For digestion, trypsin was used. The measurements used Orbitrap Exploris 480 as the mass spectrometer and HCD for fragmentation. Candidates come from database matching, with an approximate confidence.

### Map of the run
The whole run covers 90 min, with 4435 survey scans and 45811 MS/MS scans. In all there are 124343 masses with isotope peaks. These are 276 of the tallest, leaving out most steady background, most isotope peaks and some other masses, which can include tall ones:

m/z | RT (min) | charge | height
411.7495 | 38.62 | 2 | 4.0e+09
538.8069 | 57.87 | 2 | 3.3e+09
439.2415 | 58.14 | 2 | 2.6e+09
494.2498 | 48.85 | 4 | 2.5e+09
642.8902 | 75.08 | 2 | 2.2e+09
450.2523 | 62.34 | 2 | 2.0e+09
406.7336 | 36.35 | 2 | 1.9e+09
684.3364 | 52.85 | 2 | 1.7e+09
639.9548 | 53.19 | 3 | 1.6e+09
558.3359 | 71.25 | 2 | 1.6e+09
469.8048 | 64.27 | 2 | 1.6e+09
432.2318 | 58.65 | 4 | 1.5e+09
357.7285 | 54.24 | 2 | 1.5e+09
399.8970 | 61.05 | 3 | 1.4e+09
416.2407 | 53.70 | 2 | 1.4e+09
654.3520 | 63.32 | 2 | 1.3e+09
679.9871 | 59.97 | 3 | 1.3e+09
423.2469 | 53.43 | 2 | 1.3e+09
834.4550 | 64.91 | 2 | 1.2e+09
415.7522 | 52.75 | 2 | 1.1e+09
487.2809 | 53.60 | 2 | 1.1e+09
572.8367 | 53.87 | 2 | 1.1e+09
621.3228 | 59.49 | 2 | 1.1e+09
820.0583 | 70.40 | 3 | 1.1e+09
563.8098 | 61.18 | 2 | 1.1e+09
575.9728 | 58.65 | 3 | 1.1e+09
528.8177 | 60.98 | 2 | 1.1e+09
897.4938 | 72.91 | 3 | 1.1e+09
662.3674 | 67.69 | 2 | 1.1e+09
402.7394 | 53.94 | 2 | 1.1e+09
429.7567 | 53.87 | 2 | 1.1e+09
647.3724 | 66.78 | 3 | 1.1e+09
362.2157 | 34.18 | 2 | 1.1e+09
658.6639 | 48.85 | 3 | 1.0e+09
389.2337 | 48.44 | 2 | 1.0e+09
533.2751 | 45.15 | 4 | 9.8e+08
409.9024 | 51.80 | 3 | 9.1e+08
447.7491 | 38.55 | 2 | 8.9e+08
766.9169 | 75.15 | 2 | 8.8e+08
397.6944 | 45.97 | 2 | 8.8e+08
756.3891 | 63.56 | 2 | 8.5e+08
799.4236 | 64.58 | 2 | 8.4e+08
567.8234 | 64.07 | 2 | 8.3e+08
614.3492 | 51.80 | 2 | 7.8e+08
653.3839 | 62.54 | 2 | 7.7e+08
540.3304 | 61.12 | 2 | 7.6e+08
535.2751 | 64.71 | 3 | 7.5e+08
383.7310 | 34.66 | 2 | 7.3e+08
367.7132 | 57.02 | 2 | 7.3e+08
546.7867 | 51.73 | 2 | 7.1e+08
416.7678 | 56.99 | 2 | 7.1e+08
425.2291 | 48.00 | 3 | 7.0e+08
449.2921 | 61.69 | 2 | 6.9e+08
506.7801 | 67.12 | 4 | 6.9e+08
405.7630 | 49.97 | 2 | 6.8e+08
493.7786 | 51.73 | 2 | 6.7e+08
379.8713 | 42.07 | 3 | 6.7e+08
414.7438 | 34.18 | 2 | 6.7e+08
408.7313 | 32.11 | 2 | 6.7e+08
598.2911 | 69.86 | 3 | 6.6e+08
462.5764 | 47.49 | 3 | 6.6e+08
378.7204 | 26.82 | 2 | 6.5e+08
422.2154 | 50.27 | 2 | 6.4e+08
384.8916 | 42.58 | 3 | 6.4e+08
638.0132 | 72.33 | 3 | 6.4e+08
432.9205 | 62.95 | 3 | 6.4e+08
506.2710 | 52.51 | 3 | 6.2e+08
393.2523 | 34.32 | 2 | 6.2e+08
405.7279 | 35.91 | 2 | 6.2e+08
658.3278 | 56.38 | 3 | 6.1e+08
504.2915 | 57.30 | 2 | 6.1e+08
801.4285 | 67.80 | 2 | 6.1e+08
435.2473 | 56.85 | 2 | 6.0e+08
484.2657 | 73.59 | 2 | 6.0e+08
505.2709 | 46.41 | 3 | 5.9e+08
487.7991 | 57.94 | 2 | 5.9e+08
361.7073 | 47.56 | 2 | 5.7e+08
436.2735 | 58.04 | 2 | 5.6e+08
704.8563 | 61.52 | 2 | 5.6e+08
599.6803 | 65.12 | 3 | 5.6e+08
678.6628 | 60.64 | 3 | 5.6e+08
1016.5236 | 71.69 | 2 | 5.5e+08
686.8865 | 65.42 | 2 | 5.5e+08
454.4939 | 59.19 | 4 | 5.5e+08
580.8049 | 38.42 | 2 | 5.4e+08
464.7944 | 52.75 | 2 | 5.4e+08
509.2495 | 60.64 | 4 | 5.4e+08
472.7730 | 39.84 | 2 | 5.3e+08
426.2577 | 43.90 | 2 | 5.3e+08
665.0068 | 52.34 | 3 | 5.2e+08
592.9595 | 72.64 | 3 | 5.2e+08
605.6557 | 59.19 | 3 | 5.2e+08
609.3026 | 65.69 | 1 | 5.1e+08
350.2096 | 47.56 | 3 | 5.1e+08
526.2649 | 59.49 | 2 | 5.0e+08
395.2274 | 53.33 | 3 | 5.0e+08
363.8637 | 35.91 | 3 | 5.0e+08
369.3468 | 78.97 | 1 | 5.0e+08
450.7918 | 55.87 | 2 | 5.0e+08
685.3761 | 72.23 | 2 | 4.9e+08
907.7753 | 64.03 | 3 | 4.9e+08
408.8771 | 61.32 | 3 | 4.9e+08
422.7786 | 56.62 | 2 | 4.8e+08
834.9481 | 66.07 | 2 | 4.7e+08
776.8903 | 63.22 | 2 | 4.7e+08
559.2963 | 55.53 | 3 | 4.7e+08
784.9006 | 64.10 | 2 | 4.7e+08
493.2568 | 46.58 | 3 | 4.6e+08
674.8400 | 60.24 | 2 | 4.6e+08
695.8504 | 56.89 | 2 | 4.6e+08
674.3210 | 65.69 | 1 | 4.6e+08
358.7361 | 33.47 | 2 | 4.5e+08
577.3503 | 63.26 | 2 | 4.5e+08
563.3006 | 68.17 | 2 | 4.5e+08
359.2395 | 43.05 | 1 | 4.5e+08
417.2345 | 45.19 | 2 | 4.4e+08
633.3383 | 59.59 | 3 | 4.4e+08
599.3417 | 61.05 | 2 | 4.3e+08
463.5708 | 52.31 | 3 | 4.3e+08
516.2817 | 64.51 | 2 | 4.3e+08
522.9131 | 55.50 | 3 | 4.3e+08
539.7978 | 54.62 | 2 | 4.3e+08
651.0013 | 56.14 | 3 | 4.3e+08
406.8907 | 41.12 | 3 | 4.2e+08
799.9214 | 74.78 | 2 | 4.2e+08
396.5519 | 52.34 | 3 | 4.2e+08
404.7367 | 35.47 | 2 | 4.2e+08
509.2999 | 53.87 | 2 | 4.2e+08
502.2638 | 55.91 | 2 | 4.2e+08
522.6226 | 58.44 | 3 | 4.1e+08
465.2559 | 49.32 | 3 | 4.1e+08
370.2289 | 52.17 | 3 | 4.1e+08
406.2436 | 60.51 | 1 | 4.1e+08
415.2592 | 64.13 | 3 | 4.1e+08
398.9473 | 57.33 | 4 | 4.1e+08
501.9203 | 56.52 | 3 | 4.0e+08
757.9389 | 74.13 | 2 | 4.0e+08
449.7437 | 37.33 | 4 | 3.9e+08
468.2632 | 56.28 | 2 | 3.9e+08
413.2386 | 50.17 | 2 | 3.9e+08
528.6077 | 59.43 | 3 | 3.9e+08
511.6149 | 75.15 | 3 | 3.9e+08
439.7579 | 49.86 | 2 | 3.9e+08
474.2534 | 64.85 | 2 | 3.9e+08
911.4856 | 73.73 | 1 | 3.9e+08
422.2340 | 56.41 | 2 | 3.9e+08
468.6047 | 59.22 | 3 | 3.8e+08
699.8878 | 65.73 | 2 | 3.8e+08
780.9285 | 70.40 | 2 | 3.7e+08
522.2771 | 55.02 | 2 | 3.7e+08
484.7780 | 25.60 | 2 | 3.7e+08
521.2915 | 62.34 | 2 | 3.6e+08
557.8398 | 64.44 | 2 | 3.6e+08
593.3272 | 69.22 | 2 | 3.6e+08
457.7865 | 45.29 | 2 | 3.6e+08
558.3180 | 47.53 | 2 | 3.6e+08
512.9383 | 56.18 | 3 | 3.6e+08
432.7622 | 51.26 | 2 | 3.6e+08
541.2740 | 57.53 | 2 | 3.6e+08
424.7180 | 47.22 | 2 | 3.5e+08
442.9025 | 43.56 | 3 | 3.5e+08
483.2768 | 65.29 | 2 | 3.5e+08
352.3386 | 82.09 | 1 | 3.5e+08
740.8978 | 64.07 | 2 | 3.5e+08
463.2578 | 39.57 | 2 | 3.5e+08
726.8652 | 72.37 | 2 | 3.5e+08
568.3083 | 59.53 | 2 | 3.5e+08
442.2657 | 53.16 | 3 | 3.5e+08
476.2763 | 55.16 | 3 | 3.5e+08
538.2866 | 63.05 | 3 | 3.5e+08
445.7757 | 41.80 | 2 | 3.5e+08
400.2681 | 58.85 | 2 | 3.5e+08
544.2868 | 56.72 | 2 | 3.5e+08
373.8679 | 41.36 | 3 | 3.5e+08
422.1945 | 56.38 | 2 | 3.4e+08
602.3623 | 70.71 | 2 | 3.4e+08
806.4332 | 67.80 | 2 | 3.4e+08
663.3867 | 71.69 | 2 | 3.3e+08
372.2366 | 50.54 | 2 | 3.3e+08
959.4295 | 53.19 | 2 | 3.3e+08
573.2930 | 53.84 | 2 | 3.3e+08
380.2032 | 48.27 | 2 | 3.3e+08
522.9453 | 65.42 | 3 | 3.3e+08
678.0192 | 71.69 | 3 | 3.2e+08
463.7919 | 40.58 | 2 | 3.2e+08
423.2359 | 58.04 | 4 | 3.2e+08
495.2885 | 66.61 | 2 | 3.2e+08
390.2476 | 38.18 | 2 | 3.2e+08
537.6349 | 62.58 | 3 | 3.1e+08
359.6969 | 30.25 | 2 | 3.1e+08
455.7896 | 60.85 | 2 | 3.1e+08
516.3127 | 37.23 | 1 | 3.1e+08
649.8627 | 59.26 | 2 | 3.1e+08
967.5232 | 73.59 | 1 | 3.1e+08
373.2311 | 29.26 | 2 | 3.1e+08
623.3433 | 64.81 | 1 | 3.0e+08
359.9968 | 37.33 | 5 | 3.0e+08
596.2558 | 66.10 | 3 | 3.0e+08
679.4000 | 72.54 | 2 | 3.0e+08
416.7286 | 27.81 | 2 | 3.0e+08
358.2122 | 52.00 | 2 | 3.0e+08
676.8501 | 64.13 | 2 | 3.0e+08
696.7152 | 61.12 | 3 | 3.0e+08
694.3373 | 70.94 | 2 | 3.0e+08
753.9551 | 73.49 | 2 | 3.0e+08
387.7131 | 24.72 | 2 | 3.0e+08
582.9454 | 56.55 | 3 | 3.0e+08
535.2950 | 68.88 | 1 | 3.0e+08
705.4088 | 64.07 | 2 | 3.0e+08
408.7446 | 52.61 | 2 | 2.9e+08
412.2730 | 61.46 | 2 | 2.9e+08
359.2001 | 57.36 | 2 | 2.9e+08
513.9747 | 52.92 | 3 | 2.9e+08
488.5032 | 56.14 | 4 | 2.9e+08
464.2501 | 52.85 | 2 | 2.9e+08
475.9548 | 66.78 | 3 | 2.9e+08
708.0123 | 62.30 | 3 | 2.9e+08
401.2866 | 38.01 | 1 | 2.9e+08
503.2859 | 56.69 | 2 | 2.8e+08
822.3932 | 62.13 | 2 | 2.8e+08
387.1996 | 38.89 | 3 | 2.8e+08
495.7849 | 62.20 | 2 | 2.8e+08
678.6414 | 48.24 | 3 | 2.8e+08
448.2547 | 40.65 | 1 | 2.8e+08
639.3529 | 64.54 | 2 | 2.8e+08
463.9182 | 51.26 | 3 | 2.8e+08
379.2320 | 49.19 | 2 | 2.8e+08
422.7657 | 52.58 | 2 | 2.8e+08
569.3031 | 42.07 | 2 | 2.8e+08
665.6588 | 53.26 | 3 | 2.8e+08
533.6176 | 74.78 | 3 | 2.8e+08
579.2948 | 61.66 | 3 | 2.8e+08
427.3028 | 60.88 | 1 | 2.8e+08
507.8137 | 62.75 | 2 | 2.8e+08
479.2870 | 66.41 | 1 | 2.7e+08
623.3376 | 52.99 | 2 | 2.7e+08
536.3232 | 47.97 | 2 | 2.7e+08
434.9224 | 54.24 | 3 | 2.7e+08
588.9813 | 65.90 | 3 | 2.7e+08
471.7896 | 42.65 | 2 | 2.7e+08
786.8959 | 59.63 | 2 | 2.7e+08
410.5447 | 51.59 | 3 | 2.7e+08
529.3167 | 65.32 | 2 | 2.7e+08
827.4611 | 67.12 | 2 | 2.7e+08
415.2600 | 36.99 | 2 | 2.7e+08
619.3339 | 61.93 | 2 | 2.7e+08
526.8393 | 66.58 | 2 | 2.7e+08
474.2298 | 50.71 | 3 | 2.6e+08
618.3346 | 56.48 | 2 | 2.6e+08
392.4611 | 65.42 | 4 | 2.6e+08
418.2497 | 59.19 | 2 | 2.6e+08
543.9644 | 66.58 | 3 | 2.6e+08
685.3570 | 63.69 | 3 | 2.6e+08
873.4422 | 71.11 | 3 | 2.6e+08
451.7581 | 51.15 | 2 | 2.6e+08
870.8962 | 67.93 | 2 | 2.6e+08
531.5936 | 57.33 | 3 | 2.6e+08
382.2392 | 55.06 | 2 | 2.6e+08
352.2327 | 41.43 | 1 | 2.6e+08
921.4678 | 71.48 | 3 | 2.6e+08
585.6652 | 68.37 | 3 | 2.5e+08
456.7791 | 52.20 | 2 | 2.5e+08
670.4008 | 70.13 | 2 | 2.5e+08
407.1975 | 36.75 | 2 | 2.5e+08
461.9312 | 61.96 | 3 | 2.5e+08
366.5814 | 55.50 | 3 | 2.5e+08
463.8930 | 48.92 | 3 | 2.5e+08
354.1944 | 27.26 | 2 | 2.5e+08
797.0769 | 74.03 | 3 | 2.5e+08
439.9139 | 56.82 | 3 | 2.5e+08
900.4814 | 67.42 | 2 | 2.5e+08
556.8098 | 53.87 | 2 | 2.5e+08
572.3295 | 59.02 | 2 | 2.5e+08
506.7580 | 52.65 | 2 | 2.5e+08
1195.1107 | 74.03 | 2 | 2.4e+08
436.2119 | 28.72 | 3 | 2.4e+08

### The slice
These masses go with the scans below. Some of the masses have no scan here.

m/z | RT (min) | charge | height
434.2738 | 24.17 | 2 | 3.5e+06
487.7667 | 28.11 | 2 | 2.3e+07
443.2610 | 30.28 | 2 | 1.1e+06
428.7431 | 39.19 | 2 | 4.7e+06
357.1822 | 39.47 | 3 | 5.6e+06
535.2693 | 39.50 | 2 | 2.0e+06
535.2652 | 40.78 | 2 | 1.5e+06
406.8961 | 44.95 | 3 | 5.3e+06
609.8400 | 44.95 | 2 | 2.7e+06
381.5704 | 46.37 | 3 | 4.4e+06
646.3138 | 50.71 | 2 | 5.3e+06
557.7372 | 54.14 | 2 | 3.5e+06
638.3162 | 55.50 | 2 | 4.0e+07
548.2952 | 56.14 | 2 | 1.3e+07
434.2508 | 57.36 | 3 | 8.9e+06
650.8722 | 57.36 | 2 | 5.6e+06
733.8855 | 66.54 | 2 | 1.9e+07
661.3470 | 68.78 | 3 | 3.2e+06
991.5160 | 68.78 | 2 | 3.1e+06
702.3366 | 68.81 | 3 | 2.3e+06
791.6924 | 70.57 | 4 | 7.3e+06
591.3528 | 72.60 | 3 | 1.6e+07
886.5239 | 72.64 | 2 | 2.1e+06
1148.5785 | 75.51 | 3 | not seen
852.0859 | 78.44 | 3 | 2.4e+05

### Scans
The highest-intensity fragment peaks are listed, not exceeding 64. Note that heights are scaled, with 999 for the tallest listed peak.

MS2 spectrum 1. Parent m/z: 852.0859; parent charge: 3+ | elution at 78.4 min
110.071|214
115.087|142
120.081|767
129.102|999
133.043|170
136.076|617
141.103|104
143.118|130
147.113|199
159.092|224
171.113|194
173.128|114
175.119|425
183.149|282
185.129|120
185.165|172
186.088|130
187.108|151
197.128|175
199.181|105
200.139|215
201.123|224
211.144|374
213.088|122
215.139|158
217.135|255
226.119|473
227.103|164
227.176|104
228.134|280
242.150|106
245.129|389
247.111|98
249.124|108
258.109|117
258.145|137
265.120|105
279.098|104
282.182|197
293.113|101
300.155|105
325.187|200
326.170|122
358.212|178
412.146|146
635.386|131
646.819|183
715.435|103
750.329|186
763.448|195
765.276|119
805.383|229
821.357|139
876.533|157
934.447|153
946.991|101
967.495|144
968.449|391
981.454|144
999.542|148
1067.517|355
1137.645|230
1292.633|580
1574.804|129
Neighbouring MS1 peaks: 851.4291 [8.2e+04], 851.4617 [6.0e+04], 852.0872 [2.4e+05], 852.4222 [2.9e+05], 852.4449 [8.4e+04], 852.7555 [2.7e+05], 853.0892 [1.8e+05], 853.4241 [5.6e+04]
Candidates, best first:
1. STC(cam)FGAPFLPLAPQVYAEMLGER, probability 85%
2. none of these, probability 15%
Identified fragments: 120.081 is imm F; 133.043 is imm C(cam); 136.076 is imm Y; 175.119 is y_1+; 226.119 is GAP internal; 282.182 is PLA internal; 300.155 is LGE internal; 325.187 is PQV internal; 358.212 is PFL internal; 646.819 is y_11++; 805.383 is y_7+; 968.449 is y_8+; 981.454 is b_9+; 1067.517 is y_9+; 1292.633 is y_11+

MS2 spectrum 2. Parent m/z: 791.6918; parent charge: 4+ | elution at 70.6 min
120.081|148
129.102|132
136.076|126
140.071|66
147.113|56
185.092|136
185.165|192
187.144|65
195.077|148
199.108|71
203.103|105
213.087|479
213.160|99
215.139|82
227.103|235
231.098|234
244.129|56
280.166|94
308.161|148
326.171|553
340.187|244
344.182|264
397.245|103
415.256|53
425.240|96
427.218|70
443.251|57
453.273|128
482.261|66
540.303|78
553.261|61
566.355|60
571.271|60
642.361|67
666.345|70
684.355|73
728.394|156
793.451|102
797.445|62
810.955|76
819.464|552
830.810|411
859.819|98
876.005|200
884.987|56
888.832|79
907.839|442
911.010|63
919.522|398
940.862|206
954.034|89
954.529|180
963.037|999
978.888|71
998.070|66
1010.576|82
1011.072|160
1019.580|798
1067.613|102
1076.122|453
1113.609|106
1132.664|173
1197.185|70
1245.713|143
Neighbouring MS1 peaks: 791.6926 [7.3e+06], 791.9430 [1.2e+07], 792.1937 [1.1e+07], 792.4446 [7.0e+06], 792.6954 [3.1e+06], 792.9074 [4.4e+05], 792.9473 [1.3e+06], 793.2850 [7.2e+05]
Candidates, best first:
1. ETLVGSSPELLLSSIGSQIQTRPIAGTRPR, probability 90%
Identified fragments: 185.092 is SP internal; 185.165 is LV-CO internal; 187.144 is TL-CO internal; 199.108 is PE-CO internal; 203.103 is a_2+; 213.087 is b_2-H2O+; 213.160 is LV internal; 215.139 is TL internal; 227.103 is PE internal; 231.098 is b_2+; 244.129 is VGS internal; 326.171 is b_3-H2O+; 340.187 is PEL internal; 344.182 is b_3+; 415.256 is a_4+; 425.240 is b_4-H2O+; 427.218 is SPEL internal; 443.251 is b_4+; 453.273 is PELL internal; 482.261 is b_5-H2O+; 566.355 is PELLL internal; 642.361 is y_18+++; 810.955 is y_15-NH3++; 819.464 is y_15++; 830.810 is y_23+++; 859.819 is y_24+++; 876.005 is y_16++; 888.832 is y_25+++; 907.839 is y_26+++; 911.010 is y_17-NH3++; 919.522 is y_17++; 940.862 is y_27+++; 954.034 is y_18-H2O++; 954.529 is y_18-NH3++; 963.037 is y_18++; 1010.576 is y_19-H2O++; 1011.072 is y_19-NH3++; 1019.580 is y_19++; 1067.613 is y_20-NH3++; 1076.122 is y_20++; 1132.664 is y_21++; 1197.185 is y_22++; 1245.713 is y_23++

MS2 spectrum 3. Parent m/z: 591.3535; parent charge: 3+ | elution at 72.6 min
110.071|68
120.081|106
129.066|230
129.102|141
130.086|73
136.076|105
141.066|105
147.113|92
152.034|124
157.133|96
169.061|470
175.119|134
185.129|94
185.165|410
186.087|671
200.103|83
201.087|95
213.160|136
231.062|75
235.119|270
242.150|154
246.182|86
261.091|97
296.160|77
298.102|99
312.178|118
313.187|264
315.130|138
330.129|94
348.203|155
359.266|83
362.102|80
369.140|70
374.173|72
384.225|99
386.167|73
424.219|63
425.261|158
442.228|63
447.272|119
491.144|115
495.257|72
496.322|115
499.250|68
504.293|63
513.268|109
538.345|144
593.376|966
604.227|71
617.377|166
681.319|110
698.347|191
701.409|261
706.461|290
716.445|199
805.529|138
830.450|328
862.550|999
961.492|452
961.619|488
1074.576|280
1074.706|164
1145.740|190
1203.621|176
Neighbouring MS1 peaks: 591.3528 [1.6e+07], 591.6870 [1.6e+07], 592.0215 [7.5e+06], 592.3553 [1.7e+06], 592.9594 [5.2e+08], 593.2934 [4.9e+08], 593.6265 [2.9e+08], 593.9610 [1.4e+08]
Candidates, best first:
1. GQEALQALVGVLPHIVK, probability 99%
Identified fragments: 110.071 is imm H; 129.102 is y_1-H2O+; 130.086 is y_1-NH3+; 147.113 is y_1+; 157.133 is AL-CO internal; 169.061 is b_2-NH3+; 185.129 is AL internal; 185.165 is LV-CO internal; 186.087 is b_2+; 200.103 is QA internal; 201.087 is EA internal; 213.160 is LV internal; 235.119 is PH internal; 242.150 is LQ internal; 246.182 is y_2+; 298.102 is b_3-NH3+; 313.187 is ALQ internal; 315.130 is b_3+; 348.203 is LPH internal; 359.266 is y_3+; 369.140 is b_4-NH3+; 384.225 is ALQA internal; 386.167 is b_4+; 442.228 is QEAL internal; 447.272 is VLPH internal; 496.322 is y_4+; 499.250 is b_5+; 593.376 is y_5+; 681.319 is b_7-NH3+; 698.347 is b_7+; 706.461 is y_6+; 805.529 is y_7+; 862.550 is y_8+; 961.619 is y_9+; 1074.706 is y_10+; 1145.740 is y_11+

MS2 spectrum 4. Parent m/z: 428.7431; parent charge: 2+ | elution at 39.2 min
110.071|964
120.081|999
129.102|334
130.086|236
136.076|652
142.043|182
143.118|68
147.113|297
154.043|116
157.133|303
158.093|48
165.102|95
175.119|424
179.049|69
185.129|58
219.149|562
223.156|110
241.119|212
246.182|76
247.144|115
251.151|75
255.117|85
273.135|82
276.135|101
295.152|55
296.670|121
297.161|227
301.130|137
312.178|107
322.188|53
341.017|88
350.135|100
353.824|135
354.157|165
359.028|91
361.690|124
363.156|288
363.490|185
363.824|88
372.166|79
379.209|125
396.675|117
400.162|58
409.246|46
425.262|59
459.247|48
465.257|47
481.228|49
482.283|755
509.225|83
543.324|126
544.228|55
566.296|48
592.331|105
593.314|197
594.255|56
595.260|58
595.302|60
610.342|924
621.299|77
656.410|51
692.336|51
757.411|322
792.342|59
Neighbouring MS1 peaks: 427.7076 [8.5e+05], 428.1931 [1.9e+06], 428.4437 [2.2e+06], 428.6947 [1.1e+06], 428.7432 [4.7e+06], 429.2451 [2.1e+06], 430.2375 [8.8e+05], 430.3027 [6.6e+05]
Candidates, best first:
1. VFQGIHR, probability 98%
Identified fragments: 110.071 is imm H; 120.081 is imm F; 158.093 is y_1-NH3+; 175.119 is y_1+; 219.149 is a_2+; 223.156 is IH-CO internal; 247.144 is b_2+; 251.151 is IH internal; 276.135 is FQ internal; 295.152 is y_2-NH3+; 297.161 is y_5-NH3++; 312.178 is y_2+; 379.209 is y_6++; 425.262 is y_3+; 465.257 is y_4-NH3+; 482.283 is y_4+; 593.314 is y_5-NH3+; 610.342 is y_5+; 757.411 is y_6+

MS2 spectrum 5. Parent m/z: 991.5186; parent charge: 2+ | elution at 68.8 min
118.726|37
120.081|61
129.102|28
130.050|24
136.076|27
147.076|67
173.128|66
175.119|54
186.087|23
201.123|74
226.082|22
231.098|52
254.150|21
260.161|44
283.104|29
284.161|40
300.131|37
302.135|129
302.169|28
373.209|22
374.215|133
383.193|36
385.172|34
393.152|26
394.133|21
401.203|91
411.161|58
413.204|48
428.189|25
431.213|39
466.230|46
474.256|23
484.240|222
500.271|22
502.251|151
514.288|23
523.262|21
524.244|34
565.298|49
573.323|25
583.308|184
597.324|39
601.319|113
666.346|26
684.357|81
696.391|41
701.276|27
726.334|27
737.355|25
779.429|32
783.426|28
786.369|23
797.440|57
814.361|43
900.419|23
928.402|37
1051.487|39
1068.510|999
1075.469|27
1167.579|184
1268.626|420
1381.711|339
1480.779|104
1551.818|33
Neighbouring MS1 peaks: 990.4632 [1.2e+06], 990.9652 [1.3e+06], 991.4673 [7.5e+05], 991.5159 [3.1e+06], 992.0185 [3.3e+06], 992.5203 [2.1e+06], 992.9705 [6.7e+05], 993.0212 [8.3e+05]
Candidates, best first:
1. TVTEAVITVPAYFTDAQR, probability 99%
Identified fragments: 120.081 is imm F; 136.076 is imm Y; 173.128 is a_2+; 175.119 is y_1+; 201.123 is b_2+; 231.098 is TE internal; 284.161 is b_3-H2O+; 302.135 is TEA internal; 302.169 is b_3+; 374.215 is y_3+; 401.203 is VTEA internal; 413.204 is b_4-H2O+; 431.213 is b_4+; 474.256 is a_5+; 484.240 is b_5-H2O+; 502.251 is b_5+; 573.323 is a_6+; 583.308 is b_6-H2O+; 601.319 is b_6+; 696.391 is b_7-H2O+; 737.355 is y_6+; 797.440 is b_8-H2O+; 900.419 is y_7+; 1051.487 is y_9-NH3+; 1068.510 is y_9+; 1167.579 is y_10+; 1268.626 is y_11+; 1381.711 is y_12+; 1480.779 is y_13+; 1551.818 is y_14+

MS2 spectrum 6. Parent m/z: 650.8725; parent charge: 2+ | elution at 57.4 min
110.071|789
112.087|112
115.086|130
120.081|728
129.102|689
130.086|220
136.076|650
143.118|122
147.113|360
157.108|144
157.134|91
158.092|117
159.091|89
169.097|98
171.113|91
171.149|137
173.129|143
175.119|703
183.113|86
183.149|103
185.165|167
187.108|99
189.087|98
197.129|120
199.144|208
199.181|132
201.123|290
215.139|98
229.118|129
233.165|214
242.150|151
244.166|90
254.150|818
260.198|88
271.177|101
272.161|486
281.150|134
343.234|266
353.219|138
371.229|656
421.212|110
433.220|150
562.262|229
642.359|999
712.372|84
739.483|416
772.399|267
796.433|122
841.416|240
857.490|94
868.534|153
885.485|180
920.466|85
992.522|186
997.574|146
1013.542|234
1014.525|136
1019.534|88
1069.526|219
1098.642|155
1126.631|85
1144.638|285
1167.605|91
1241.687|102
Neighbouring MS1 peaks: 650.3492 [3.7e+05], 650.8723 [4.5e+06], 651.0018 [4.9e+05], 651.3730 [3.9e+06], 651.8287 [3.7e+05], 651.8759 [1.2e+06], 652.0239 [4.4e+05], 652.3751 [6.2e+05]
Candidates, best first:
1. RFEEPILQIR, probability 99%
Identified fragments: 112.087 is imm R-NH3; 120.081 is imm F; 157.108 is y_1-H2O+; 158.092 is y_1-NH3+; 175.119 is y_1+; 271.177 is y_2-NH3+; 433.220 is b_3+; 562.262 is b_4+; 642.359 is precursor-NH3++; 739.483 is y_6+; 772.399 is b_6+; 857.490 is a_7+; 868.534 is y_7+; 885.485 is b_7+; 997.574 is y_8+; 1013.542 is b_8+; 1126.631 is b_9+; 1144.638 is y_9+

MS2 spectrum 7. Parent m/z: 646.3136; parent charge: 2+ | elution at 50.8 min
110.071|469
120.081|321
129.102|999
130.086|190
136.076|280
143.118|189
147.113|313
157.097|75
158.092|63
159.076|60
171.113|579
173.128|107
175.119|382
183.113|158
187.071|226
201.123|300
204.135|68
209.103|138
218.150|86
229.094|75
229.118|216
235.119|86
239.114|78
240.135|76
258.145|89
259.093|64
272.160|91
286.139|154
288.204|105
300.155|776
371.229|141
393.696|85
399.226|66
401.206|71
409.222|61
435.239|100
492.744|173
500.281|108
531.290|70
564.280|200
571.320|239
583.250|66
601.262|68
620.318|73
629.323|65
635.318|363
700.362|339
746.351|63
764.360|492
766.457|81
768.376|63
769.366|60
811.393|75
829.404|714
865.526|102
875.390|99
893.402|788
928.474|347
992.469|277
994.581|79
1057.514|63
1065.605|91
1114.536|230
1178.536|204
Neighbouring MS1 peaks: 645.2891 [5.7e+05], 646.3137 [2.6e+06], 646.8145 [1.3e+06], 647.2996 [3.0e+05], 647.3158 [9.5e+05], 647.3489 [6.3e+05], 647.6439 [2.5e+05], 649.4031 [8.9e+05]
Candidates, best first:
1. LGEVEEAEM(ox)LR, probability 99%
Identified fragments: 143.118 is a_2+; 158.092 is y_1-NH3+; 171.113 is b_2+; 175.119 is y_1+; 272.160 is a_3+; 286.139 is GEV internal; 288.204 is y_2+; 300.155 is b_3+; 371.229 is a_4+; 399.226 is b_4+; 435.239 is y_3+; 500.281 is y_4-CH4SO+; 564.280 is y_4+; 571.320 is y_5-CH4SO+; 635.318 is y_5+; 700.362 is y_6-CH4SO+; 746.351 is y_6-H2O+; 764.360 is y_6+; 829.404 is y_7-CH4SO+; 875.390 is y_7-H2O+; 893.402 is y_7+; 928.474 is y_8-CH4SO+; 992.469 is y_8+; 1057.514 is y_9-CH4SO+; 1114.536 is y_10-CH4SO+; 1178.536 is y_10+

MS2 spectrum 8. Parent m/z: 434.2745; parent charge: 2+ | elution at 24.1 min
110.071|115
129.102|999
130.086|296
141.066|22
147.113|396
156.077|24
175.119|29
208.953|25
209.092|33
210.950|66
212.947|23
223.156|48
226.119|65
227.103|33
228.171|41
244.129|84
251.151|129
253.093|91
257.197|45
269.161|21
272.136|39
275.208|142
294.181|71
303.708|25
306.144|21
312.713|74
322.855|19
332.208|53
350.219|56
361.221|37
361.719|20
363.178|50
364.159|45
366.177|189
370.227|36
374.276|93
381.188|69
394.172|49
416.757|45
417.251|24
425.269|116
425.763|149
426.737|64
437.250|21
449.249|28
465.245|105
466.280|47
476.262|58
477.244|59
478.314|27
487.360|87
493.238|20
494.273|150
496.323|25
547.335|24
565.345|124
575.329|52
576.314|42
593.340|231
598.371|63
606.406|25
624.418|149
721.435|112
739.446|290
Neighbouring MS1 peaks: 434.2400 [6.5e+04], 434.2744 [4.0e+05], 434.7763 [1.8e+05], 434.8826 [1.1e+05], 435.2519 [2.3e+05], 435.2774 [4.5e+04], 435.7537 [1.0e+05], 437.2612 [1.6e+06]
Candidates, best first:
1. KDHLVKK, probability 99%
Identified fragments: 110.071 is imm H; 129.102 is y_1-H2O+; 130.086 is y_1-NH3+; 147.113 is y_1+; 223.156 is HL-CO internal; 226.119 is b_2-H2O+; 227.103 is b_2-NH3+; 228.171 is VK internal; 244.129 is b_2+; 251.151 is HL internal; 253.093 is DH internal; 257.197 is y_2-H2O+; 275.208 is y_2+; 312.713 is y_5++; 350.219 is HLV internal; 361.221 is b_6++; 363.178 is b_3-H2O+; 364.159 is b_3-NH3+; 366.177 is DHL internal; 370.227 is y_6++; 374.276 is y_3+; 381.188 is b_3+; 425.269 is precursor-H2O++; 425.763 is precursor-NH3++; 465.245 is DHLV internal; 466.280 is a_4+; 476.262 is b_4-H2O+; 477.244 is b_4-NH3+; 478.314 is HLVK internal; 487.360 is y_4+; 494.273 is b_4+; 565.345 is a_5+; 575.329 is b_5-H2O+; 576.314 is b_5-NH3+; 593.340 is b_5+; 624.418 is y_5+; 721.435 is b_6+; 739.446 is y_6+

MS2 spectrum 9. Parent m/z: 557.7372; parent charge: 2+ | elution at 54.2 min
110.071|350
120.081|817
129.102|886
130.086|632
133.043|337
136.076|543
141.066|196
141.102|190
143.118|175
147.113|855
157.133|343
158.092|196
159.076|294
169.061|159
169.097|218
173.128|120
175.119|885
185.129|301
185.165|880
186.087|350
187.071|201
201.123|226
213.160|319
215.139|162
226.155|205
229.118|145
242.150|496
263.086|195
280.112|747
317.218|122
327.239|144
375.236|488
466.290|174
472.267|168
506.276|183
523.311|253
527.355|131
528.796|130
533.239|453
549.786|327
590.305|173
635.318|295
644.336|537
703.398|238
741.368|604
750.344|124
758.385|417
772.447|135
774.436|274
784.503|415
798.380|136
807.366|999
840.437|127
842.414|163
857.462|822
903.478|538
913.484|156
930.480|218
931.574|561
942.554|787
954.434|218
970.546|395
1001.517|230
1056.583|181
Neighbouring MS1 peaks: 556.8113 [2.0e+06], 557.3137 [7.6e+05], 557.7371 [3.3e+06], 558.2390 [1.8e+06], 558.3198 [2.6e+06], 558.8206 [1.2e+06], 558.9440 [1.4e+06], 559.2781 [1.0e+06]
Candidates, best first:
1. C(cam)FGDELMSR, probability 99%
Identified fragments: 120.081 is imm F; 133.043 is a_1+; 158.092 is y_1-NH3+; 175.119 is y_1+; 280.112 is a_2+; 506.276 is y_4+; 635.318 is y_5+; 750.344 is y_6+; 807.366 is y_7+; 954.434 is y_8+

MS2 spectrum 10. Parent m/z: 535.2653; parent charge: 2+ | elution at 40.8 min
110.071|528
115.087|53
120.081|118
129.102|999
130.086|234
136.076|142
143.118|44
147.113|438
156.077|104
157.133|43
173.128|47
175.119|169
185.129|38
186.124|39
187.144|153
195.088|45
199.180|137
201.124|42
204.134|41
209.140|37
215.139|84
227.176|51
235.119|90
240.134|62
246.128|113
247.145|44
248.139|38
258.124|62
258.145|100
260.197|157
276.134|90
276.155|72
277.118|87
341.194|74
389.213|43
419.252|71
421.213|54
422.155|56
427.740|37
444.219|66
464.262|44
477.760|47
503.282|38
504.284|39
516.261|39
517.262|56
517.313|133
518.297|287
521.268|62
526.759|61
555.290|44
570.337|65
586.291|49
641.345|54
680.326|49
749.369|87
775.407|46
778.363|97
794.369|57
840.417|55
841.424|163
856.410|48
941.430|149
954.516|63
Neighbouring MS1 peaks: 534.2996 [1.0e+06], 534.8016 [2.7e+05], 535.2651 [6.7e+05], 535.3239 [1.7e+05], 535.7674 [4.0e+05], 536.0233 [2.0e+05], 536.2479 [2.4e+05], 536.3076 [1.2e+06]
Candidates, best first:
1. KYEEMLEK, probability 99%
Identified fragments: 129.102 is y_1-H2O+; 130.086 is y_1-NH3+; 136.076 is imm Y; 147.113 is y_1+; 258.145 is y_2-H2O+; 276.155 is y_2+; 421.213 is b_3+; 422.155 is YEE internal; 526.759 is precursor-NH3++; 778.363 is y_6+; 794.369 is b_6+; 941.430 is y_7+

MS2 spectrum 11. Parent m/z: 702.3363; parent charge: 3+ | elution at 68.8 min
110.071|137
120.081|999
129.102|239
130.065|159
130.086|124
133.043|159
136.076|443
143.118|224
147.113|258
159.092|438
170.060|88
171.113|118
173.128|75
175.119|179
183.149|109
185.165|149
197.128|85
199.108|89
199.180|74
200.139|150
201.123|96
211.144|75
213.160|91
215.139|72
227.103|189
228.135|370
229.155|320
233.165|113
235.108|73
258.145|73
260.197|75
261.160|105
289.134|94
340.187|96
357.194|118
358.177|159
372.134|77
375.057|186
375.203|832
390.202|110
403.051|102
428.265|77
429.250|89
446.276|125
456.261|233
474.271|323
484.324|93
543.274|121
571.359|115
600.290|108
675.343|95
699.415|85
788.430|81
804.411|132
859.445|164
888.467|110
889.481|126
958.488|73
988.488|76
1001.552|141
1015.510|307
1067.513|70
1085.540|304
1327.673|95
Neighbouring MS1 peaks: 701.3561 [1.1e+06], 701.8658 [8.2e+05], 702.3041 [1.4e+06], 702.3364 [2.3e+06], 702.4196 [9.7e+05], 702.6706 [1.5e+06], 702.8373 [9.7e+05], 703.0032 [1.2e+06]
Candidates, best first:
1. IFEMPELC(cam)PEC(cam)QSPVIR, probability 99%
Identified fragments: 120.081 is imm F; 133.043 is imm C(cam); 175.119 is y_1+; 233.165 is a_2+; 261.160 is b_2+; 340.187 is PEL internal; 390.202 is b_3+; 484.324 is y_4+; 543.274 is y_9++; 571.359 is y_5+; 600.290 is b_5-H2O+; 699.415 is y_6+; 859.445 is y_7+; 988.488 is y_8+; 1085.540 is y_9+

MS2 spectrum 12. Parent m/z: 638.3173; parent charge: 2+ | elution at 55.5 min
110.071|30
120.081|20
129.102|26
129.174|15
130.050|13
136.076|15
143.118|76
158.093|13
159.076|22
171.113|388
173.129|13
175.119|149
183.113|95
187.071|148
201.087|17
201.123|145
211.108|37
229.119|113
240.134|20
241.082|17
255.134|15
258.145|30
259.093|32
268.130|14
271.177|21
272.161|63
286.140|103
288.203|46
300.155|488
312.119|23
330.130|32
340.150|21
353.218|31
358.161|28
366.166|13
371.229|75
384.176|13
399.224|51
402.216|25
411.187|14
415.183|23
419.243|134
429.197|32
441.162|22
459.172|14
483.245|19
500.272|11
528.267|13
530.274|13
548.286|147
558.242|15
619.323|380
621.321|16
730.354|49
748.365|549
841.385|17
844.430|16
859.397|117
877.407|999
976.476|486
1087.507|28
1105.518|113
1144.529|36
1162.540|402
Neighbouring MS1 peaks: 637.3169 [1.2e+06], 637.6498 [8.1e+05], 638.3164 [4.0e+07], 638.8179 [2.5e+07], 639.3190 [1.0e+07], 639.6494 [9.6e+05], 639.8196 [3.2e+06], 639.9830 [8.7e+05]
Compared with scan 7, the neutral mass is about 15.99 Da lighter. Recurring here: that scan's b_2+, b_3+, b_4+, y_1+ and y_2+. Moved by the same mass: scan 7's y_3+ to 419.243, y_4+ to 548.286, y_5+ to 619.323, y_6+ to 748.365, y_7+ to 877.407.
Candidates, best first:
1. LGEVEEAEMLR, probability 99%
Identified fragments: 143.118 is a_2+; 158.093 is y_1-NH3+; 159.076 is GE-CO internal; 171.113 is b_2+; 175.119 is y_1+; 187.071 is GE internal; 201.087 is EA internal; 201.123 is EV-CO internal; 211.108 is EV-H2O internal; 229.119 is EV internal; 241.082 is EE-H2O internal; 259.093 is EE internal; 268.130 is GEV-H2O internal; 271.177 is y_2-NH3+; 272.161 is a_3+; 286.140 is GEV internal; 288.203 is y_2+; 300.155 is b_3+; 312.119 is EEA-H2O internal; 330.130 is EEA internal; 340.150 is EVE-H2O internal; 358.161 is EVE internal; 371.229 is a_4+; 399.224 is b_4+; 402.216 is y_3-NH3+; 415.183 is GEVE internal; 419.243 is y_3+; 429.197 is VEEA internal; 459.172 is EEAE internal; 500.272 is a_5+; 528.267 is b_5+; 530.274 is y_4-H2O+; 548.286 is y_4+; 619.323 is y_5+; 730.354 is y_6-H2O+; 748.365 is y_6+; 859.397 is y_7-H2O+; 877.407 is y_7+; 976.476 is y_8+; 1087.507 is y_9-H2O+; 1105.518 is y_9+; 1144.529 is y_10-H2O+; 1162.540 is y_10+

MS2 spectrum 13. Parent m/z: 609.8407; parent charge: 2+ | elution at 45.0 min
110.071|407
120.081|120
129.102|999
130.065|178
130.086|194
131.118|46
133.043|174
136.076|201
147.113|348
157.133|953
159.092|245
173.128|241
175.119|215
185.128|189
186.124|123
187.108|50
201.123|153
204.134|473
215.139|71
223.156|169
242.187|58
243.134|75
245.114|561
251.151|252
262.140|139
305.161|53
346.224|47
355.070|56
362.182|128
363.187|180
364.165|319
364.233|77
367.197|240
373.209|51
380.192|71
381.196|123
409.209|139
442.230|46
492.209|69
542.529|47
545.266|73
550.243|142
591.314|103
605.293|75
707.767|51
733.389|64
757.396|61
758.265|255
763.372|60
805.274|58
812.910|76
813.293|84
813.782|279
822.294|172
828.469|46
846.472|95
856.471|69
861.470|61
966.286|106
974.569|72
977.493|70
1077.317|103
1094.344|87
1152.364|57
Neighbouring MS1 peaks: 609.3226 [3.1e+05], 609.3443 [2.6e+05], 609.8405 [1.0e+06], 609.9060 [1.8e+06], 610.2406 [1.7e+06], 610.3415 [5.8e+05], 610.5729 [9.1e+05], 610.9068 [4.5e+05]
Candidates, best first:
1. KLYAQELKPE, probability 55%
2. none of these, probability 45%
Identified fragments: 136.076 is imm Y; 242.187 is b_2+; 245.114 is y_2+; 367.197 is b_6++; 373.209 is y_3+; 733.389 is b_6+; 828.469 is b_7-H2O+; 846.472 is b_7+; 974.569 is b_8+; 977.493 is y_8+

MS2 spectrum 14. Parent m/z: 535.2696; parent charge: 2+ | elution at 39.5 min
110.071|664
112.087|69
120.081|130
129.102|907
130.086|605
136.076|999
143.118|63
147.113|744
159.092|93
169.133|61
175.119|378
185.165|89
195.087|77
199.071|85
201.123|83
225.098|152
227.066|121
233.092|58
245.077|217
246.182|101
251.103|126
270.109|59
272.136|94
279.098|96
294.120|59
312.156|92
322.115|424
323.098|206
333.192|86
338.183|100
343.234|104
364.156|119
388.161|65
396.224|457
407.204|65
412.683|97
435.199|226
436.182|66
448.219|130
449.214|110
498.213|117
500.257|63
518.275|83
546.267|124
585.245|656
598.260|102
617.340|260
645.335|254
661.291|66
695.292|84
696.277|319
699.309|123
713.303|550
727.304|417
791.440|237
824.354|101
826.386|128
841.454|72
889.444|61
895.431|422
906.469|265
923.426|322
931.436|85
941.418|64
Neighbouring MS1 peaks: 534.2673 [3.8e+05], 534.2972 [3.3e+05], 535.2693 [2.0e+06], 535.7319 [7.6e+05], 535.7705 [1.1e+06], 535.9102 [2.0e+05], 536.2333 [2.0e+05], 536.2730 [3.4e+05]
Candidates, best first:
1. YDYREPVK, probability 99%
Identified fragments: 112.087 is imm R-NH3; 129.102 is y_1-H2O+; 130.086 is y_1-NH3+; 136.076 is imm Y; 147.113 is y_1+; 246.182 is y_2+; 251.103 is a_2+; 279.098 is b_2+; 343.234 is y_3+; 364.156 is b_5++; 396.224 is y_6++; 412.683 is b_6++; 435.199 is DYR internal; 449.214 is YRE internal; 546.267 is YREP internal; 598.260 is b_4+; 699.309 is a_5+; 727.304 is b_5+; 791.440 is y_6+; 824.354 is b_6+; 889.444 is y_7-NH3+; 895.431 is a_7+; 906.469 is y_7+; 923.426 is b_7+

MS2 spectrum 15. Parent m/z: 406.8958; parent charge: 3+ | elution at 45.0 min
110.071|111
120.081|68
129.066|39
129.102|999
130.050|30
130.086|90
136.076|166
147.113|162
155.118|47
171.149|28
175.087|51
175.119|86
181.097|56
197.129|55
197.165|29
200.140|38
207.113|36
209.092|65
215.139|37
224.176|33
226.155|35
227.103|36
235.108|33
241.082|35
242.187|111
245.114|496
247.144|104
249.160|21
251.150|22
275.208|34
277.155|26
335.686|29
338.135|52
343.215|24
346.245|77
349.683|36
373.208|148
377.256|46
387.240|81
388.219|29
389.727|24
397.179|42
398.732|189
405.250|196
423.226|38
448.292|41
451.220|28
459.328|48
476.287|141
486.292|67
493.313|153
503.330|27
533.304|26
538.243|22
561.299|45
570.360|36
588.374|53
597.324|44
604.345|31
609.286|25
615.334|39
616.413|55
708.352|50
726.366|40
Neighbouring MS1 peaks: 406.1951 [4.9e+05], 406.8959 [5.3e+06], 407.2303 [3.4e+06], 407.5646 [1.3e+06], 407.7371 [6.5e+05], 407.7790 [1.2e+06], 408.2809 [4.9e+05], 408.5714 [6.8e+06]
Candidates, best first:
1. KLYAQELKPE, probability 99%
Identified fragments: 130.050 is y_1-H2O+; 136.076 is imm Y; 224.176 is b_2-H2O+; 227.103 is y_2-H2O+; 242.187 is b_2+; 245.114 is y_2+; 373.208 is y_3+; 377.256 is a_3+; 387.240 is b_3-H2O+; 388.219 is b_3-NH3+; 405.250 is b_3+; 448.292 is a_4+; 476.287 is b_4+; 486.292 is y_4+; 597.324 is y_5-H2O+; 604.345 is b_5+; 615.334 is y_5+; 726.366 is y_6-NH3+

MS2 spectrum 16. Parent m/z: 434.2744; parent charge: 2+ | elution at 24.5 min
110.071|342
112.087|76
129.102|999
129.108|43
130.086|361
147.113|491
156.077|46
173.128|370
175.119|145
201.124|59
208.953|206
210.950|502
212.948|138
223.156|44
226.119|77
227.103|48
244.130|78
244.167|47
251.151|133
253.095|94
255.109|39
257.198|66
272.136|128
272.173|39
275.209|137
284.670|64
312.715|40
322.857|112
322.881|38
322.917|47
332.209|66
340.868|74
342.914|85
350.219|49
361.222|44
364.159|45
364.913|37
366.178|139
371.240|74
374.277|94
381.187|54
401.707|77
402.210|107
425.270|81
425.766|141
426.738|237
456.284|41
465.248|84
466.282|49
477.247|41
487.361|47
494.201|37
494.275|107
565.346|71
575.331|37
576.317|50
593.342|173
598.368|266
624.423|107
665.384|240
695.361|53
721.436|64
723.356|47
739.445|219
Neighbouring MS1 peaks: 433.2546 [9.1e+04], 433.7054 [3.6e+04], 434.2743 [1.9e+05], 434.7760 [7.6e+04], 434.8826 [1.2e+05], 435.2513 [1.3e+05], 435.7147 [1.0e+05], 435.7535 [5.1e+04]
Same precursor as scan 8 and at about the same time. The peaks in common include scan 8's b_6++, y_1+, y_2+, y_3+, y_4+, y_5+, y_5++ and y_6+.
Candidates, best first:
1. KDHLVKK, probability 99%
Identified fragments: 110.071 is imm H; 129.102 is y_1-H2O+; 130.086 is y_1-NH3+; 147.113 is y_1+; 226.119 is b_2-H2O+; 227.103 is b_2-NH3+; 244.130 is b_2+; 257.198 is y_2-H2O+; 275.209 is y_2+; 312.715 is y_5++; 350.219 is HLV internal; 361.222 is b_6++; 364.159 is b_3-NH3+; 366.178 is DHL internal; 374.277 is y_3+; 381.187 is b_3+; 425.270 is precursor-H2O++; 425.766 is precursor-NH3++; 465.248 is DHLV internal; 477.247 is b_4-NH3+; 487.361 is y_4+; 494.275 is b_4+; 565.346 is a_5+; 575.331 is b_5-H2O+; 576.317 is b_5-NH3+; 593.342 is b_5+; 624.423 is y_5+; 721.436 is b_6+; 739.445 is y_6+

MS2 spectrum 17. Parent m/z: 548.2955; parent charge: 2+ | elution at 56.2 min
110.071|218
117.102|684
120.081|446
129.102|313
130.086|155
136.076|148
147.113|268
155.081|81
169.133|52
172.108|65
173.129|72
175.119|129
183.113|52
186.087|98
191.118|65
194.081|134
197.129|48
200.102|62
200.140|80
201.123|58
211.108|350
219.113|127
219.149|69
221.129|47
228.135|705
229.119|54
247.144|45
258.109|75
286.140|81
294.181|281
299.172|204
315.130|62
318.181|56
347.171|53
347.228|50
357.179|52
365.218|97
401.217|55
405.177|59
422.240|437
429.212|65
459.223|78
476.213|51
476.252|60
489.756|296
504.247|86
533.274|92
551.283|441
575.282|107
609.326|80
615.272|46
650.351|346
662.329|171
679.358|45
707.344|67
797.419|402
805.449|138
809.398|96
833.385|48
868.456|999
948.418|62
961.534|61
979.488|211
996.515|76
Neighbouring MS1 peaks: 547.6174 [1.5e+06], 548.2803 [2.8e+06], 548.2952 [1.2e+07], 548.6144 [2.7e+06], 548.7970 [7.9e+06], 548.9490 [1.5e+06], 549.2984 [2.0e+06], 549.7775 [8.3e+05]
Candidates, best first:
1. VQAFVEGAFK, probability 99%
Identified fragments: 120.081 is imm F; 129.102 is y_1-H2O+; 130.086 is y_1-NH3+; 147.113 is y_1+; 172.108 is QA-CO internal; 191.118 is AF-CO internal; 200.102 is QA internal; 200.140 is a_2+; 201.123 is VE-CO internal; 211.108 is b_2-NH3+; 219.113 is AF internal; 219.149 is FV-CO internal; 228.135 is b_2+; 229.119 is VE internal; 247.144 is FV internal; 258.109 is EGA internal; 286.140 is VEG internal; 294.181 is y_2+; 299.172 is b_3+; 318.181 is AFV internal; 347.171 is QAF internal; 357.179 is VEGA internal; 365.218 is y_3+; 405.177 is EGAF internal; 422.240 is y_4+; 429.212 is b_4-NH3+; 489.756 is y_9-H2O++; 533.274 is y_5-H2O+; 551.283 is y_5+; 650.351 is y_6+; 797.419 is y_7+; 868.456 is y_8+; 979.488 is y_9-NH3+; 996.515 is y_9+

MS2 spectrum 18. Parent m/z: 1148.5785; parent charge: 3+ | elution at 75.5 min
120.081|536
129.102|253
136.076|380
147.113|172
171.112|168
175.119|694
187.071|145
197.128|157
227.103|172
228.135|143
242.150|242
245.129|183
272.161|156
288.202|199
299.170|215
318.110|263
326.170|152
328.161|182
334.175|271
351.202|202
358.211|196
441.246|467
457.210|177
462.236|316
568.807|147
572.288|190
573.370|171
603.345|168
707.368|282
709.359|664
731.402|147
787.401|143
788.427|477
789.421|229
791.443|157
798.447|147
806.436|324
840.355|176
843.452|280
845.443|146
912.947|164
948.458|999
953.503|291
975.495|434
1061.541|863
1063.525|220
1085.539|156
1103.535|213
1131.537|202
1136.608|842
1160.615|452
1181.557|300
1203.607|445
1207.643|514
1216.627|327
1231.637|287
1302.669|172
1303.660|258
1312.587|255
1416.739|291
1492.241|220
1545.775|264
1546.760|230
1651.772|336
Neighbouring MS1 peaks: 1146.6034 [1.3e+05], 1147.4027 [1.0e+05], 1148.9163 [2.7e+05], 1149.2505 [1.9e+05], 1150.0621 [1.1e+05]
Candidates, best first:
1. YGIQPDIMIGC(cam)VGGGSNYAGLIAPFFGDKLQGK, probability 60%
2. none of these, probability 40%
Identified fragments: 120.081 is imm F; 129.102 is y_1-H2O+; 136.076 is imm Y; 147.113 is y_1+; 334.175 is b_3+; 462.236 is b_4+; 568.807 is y_10++; 573.370 is y_5+; 787.401 is b_7+; 1136.608 is y_10+; 1207.643 is y_11+; 1546.760 is y_30-H2O++

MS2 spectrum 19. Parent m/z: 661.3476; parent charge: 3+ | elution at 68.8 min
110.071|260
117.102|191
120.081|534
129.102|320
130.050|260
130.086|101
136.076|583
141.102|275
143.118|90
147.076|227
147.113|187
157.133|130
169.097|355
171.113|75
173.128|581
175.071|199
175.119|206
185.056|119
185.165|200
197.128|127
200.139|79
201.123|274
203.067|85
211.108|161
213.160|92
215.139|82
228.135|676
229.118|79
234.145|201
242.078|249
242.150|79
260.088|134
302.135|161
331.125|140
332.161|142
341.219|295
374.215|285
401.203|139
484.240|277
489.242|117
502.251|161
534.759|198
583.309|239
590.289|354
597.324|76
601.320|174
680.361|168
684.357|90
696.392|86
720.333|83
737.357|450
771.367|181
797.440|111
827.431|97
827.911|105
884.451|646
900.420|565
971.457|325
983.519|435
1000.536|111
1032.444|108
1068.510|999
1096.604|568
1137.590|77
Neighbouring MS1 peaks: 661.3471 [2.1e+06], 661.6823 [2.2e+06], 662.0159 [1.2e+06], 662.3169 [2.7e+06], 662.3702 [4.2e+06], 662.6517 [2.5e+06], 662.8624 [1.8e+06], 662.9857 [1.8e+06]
The same neutral mass as scan 5, in a different charge state and at about the same time. Recurring here: scan 5's b_2+, b_5+, b_6+, y_1+, y_3+, y_6+, y_7+ and y_9+.
Candidates, best first:
1. TVTEAVITVPAYFTDAQR, probability 99%
Identified fragments: 120.081 is imm F; 136.076 is imm Y; 141.102 is PA-CO internal; 143.118 is AV-CO internal; 169.097 is PA internal; 171.113 is AV internal; 173.128 is a_2+; 175.119 is y_1+; 185.165 is VI-CO internal; 197.128 is VP internal; 201.123 is b_2+; 213.160 is VI internal; 215.139 is IT internal; 302.135 is TEA internal; 332.161 is PAY internal; 374.215 is y_3+; 401.203 is VTEA internal; 484.240 is b_5-H2O+; 489.242 is y_4+; 502.251 is b_5+; 534.759 is y_9++; 583.309 is b_6-H2O+; 590.289 is y_5+; 601.320 is b_6+; 696.392 is b_7-H2O+; 720.333 is y_6-NH3+; 737.357 is y_6+; 797.440 is b_8-H2O+; 900.420 is y_7+; 971.457 is y_8+; 1068.510 is y_9+

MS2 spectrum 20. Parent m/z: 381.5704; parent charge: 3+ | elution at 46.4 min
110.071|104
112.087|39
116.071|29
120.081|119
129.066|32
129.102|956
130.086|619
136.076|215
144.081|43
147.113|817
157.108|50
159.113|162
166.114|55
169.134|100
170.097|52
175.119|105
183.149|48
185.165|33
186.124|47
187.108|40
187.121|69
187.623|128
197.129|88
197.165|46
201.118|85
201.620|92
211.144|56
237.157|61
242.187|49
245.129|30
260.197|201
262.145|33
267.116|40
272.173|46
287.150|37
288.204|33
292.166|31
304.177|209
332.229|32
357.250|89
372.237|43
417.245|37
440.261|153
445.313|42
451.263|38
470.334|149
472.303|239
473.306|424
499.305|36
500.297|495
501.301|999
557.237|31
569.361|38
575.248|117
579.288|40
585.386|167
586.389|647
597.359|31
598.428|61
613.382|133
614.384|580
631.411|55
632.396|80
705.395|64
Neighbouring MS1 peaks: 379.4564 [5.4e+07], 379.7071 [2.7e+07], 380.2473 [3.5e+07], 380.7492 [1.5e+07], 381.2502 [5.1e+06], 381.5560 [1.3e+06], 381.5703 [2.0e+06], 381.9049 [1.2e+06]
Candidates, best first:
1. KIPVMELGKK, probability 98%
Identified fragments: 129.102 is y_1-H2O+; 130.086 is y_1-NH3+; 147.113 is y_1+; 211.144 is b_4-NH3++; 242.187 is b_2+; 332.229 is y_3+; 445.313 is y_4+; 451.263 is y_8++; 705.395 is y_6+

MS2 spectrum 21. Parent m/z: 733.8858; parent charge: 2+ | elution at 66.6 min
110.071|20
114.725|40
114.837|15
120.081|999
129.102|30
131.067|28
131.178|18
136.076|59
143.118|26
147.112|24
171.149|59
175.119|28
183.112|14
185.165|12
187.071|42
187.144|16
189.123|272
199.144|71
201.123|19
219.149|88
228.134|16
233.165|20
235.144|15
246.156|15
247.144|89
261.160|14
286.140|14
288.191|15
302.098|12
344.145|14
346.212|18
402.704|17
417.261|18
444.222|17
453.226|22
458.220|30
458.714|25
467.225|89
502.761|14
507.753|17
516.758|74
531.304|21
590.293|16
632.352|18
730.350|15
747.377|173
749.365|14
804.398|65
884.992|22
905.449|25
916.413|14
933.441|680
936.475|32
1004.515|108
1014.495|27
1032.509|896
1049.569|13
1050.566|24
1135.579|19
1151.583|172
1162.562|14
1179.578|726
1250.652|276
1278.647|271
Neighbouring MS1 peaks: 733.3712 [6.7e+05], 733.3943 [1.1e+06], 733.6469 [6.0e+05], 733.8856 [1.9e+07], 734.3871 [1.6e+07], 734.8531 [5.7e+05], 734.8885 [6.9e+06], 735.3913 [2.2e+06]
Candidates, best first:
1. RLFNTDGEVFVVA, probability 99%
Identified fragments: 120.081 is imm F; 171.149 is VV-CO internal; 187.071 is GE internal; 189.123 is y_2+; 199.144 is VV internal; 219.149 is VF-CO internal; 233.165 is LF-CO internal; 247.144 is VF internal; 261.160 is LF internal; 286.140 is GEV internal; 288.191 is y_3+; 302.098 is DGE internal; 346.212 is VFV internal; 402.704 is b_7++; 417.261 is b_3+; 458.220 is b_8-H2O++; 458.714 is b_8-NH3++; 467.225 is b_8++; 507.753 is b_9-H2O++; 516.758 is b_9++; 531.304 is b_4+; 590.293 is b_10++; 632.352 is b_5+; 730.350 is b_6-NH3+; 747.377 is b_6+; 804.398 is b_7+; 905.449 is a_8+; 916.413 is b_8-NH3+; 933.441 is b_8+; 936.475 is y_9+; 1004.515 is a_9+; 1014.495 is b_9-H2O+; 1032.509 is b_9+; 1151.583 is a_10+; 1162.562 is b_10-NH3+; 1179.578 is b_10+; 1250.652 is a_11+; 1278.647 is b_11+

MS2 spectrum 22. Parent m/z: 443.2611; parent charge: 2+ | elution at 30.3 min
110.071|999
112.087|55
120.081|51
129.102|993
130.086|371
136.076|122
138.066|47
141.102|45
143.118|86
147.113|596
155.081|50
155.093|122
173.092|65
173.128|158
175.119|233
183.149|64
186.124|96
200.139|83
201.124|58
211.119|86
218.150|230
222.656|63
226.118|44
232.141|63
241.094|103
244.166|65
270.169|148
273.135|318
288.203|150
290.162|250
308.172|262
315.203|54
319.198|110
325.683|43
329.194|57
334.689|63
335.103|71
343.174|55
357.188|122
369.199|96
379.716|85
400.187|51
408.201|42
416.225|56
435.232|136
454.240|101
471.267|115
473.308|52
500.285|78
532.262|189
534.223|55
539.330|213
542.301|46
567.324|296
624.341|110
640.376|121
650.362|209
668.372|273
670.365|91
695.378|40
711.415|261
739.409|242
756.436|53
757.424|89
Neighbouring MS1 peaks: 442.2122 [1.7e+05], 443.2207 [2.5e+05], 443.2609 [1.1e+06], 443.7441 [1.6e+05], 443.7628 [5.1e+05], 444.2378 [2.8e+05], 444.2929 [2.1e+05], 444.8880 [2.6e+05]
Candidates, best first:
1. AREPITAK, probability 99%
Identified fragments: 112.087 is imm R-NH3; 129.102 is y_1-H2O+; 130.086 is y_1-NH3+; 147.113 is y_1+; 200.139 is y_2-H2O+; 201.124 is y_2-NH3+; 211.119 is b_2-NH3+; 218.150 is y_2+; 319.198 is y_3+; 325.683 is b_6-H2O++; 329.194 is a_3+; 334.689 is b_6++; 357.188 is b_3+; 454.240 is b_4+; 539.330 is a_5+; 567.324 is b_5+; 640.376 is a_6+; 650.362 is b_6-H2O+; 668.372 is b_6+; 711.415 is a_7+; 739.409 is b_7+

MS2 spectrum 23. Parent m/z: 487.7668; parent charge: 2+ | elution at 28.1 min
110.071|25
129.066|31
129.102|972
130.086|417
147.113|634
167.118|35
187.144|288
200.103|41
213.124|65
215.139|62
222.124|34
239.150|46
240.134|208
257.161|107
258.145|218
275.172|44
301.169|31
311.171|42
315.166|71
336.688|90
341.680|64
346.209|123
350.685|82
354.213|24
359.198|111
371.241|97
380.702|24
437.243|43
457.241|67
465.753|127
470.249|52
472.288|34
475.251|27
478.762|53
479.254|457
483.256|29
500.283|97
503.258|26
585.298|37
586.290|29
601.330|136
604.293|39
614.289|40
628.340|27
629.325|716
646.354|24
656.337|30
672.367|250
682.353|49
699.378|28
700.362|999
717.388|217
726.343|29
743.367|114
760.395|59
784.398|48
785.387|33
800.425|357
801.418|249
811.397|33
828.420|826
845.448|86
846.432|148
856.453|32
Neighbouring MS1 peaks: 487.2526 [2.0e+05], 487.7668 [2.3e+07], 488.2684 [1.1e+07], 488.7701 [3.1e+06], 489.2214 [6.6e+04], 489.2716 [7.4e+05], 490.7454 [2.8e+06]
Candidates, best first:
1. TLREEAQK, probability 99%
Identified fragments: 129.102 is y_1-H2O+; 130.086 is y_1-NH3+; 147.113 is y_1+; 187.144 is a_2+; 200.103 is AQ internal; 215.139 is b_2+; 257.161 is y_2-H2O+; 258.145 is y_2-NH3+; 275.172 is y_2+; 315.166 is b_5++; 341.680 is b_6-H2O++; 346.209 is y_3+; 350.685 is b_6++; 354.213 is b_3-NH3+; 371.241 is b_3+; 380.702 is y_6++; 437.243 is y_7++; 457.241 is y_4-H2O+; 472.288 is a_4+; 475.251 is y_4+; 478.762 is precursor-H2O++; 479.254 is precursor-NH3++; 483.256 is b_4-NH3+; 500.283 is b_4+; 601.330 is a_5+; 604.293 is y_5+; 629.325 is b_5+; 672.367 is a_6+; 682.353 is b_6-H2O+; 700.362 is b_6+; 743.367 is y_6-NH3+; 760.395 is y_6+; 800.425 is a_7+; 811.397 is b_7-NH3+; 828.420 is b_7+; 856.453 is y_7-NH3+

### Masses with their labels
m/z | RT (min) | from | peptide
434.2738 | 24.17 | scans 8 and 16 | KDHLVKK
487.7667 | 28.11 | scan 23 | TLREEAQK
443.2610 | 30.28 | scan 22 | AREPITAK
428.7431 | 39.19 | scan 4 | VFQGIHR
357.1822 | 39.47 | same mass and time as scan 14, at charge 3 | YDYREPVK
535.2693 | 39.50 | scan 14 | YDYREPVK
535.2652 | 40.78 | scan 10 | KYEEMLEK
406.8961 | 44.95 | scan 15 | KLYAQELKPE
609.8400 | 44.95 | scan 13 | KLYAQELKPE (uncertain)
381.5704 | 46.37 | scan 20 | KIPVMELGKK
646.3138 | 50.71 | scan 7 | LGEVEEAEM(ox)LR
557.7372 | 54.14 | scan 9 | C(cam)FGDELMSR
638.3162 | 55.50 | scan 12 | LGEVEEAEMLR
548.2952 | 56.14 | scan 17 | VQAFVEGAFK
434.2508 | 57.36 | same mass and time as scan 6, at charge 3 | RFEEPILQIR
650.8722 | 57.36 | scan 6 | RFEEPILQIR
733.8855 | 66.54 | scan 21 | RLFNTDGEVFVVA
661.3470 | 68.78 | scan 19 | TVTEAVITVPAYFTDAQR
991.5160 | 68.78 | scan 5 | TVTEAVITVPAYFTDAQR
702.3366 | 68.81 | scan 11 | IFEMPELC(cam)PEC(cam)QSPVIR
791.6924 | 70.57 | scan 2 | ETLVGSSPELLLSSIGSQIQTRPIAGTRPR
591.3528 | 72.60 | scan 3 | GQEALQALVGVLPHIVK
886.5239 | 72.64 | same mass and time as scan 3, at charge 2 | GQEALQALVGVLPHIVK
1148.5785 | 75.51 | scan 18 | YGIQPDIMIGC(cam)VGGGSNYAGLIAPFFGDKLQGK (uncertain)
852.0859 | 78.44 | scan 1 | STC(cam)FGAPFLPLAPQVYAEMLGER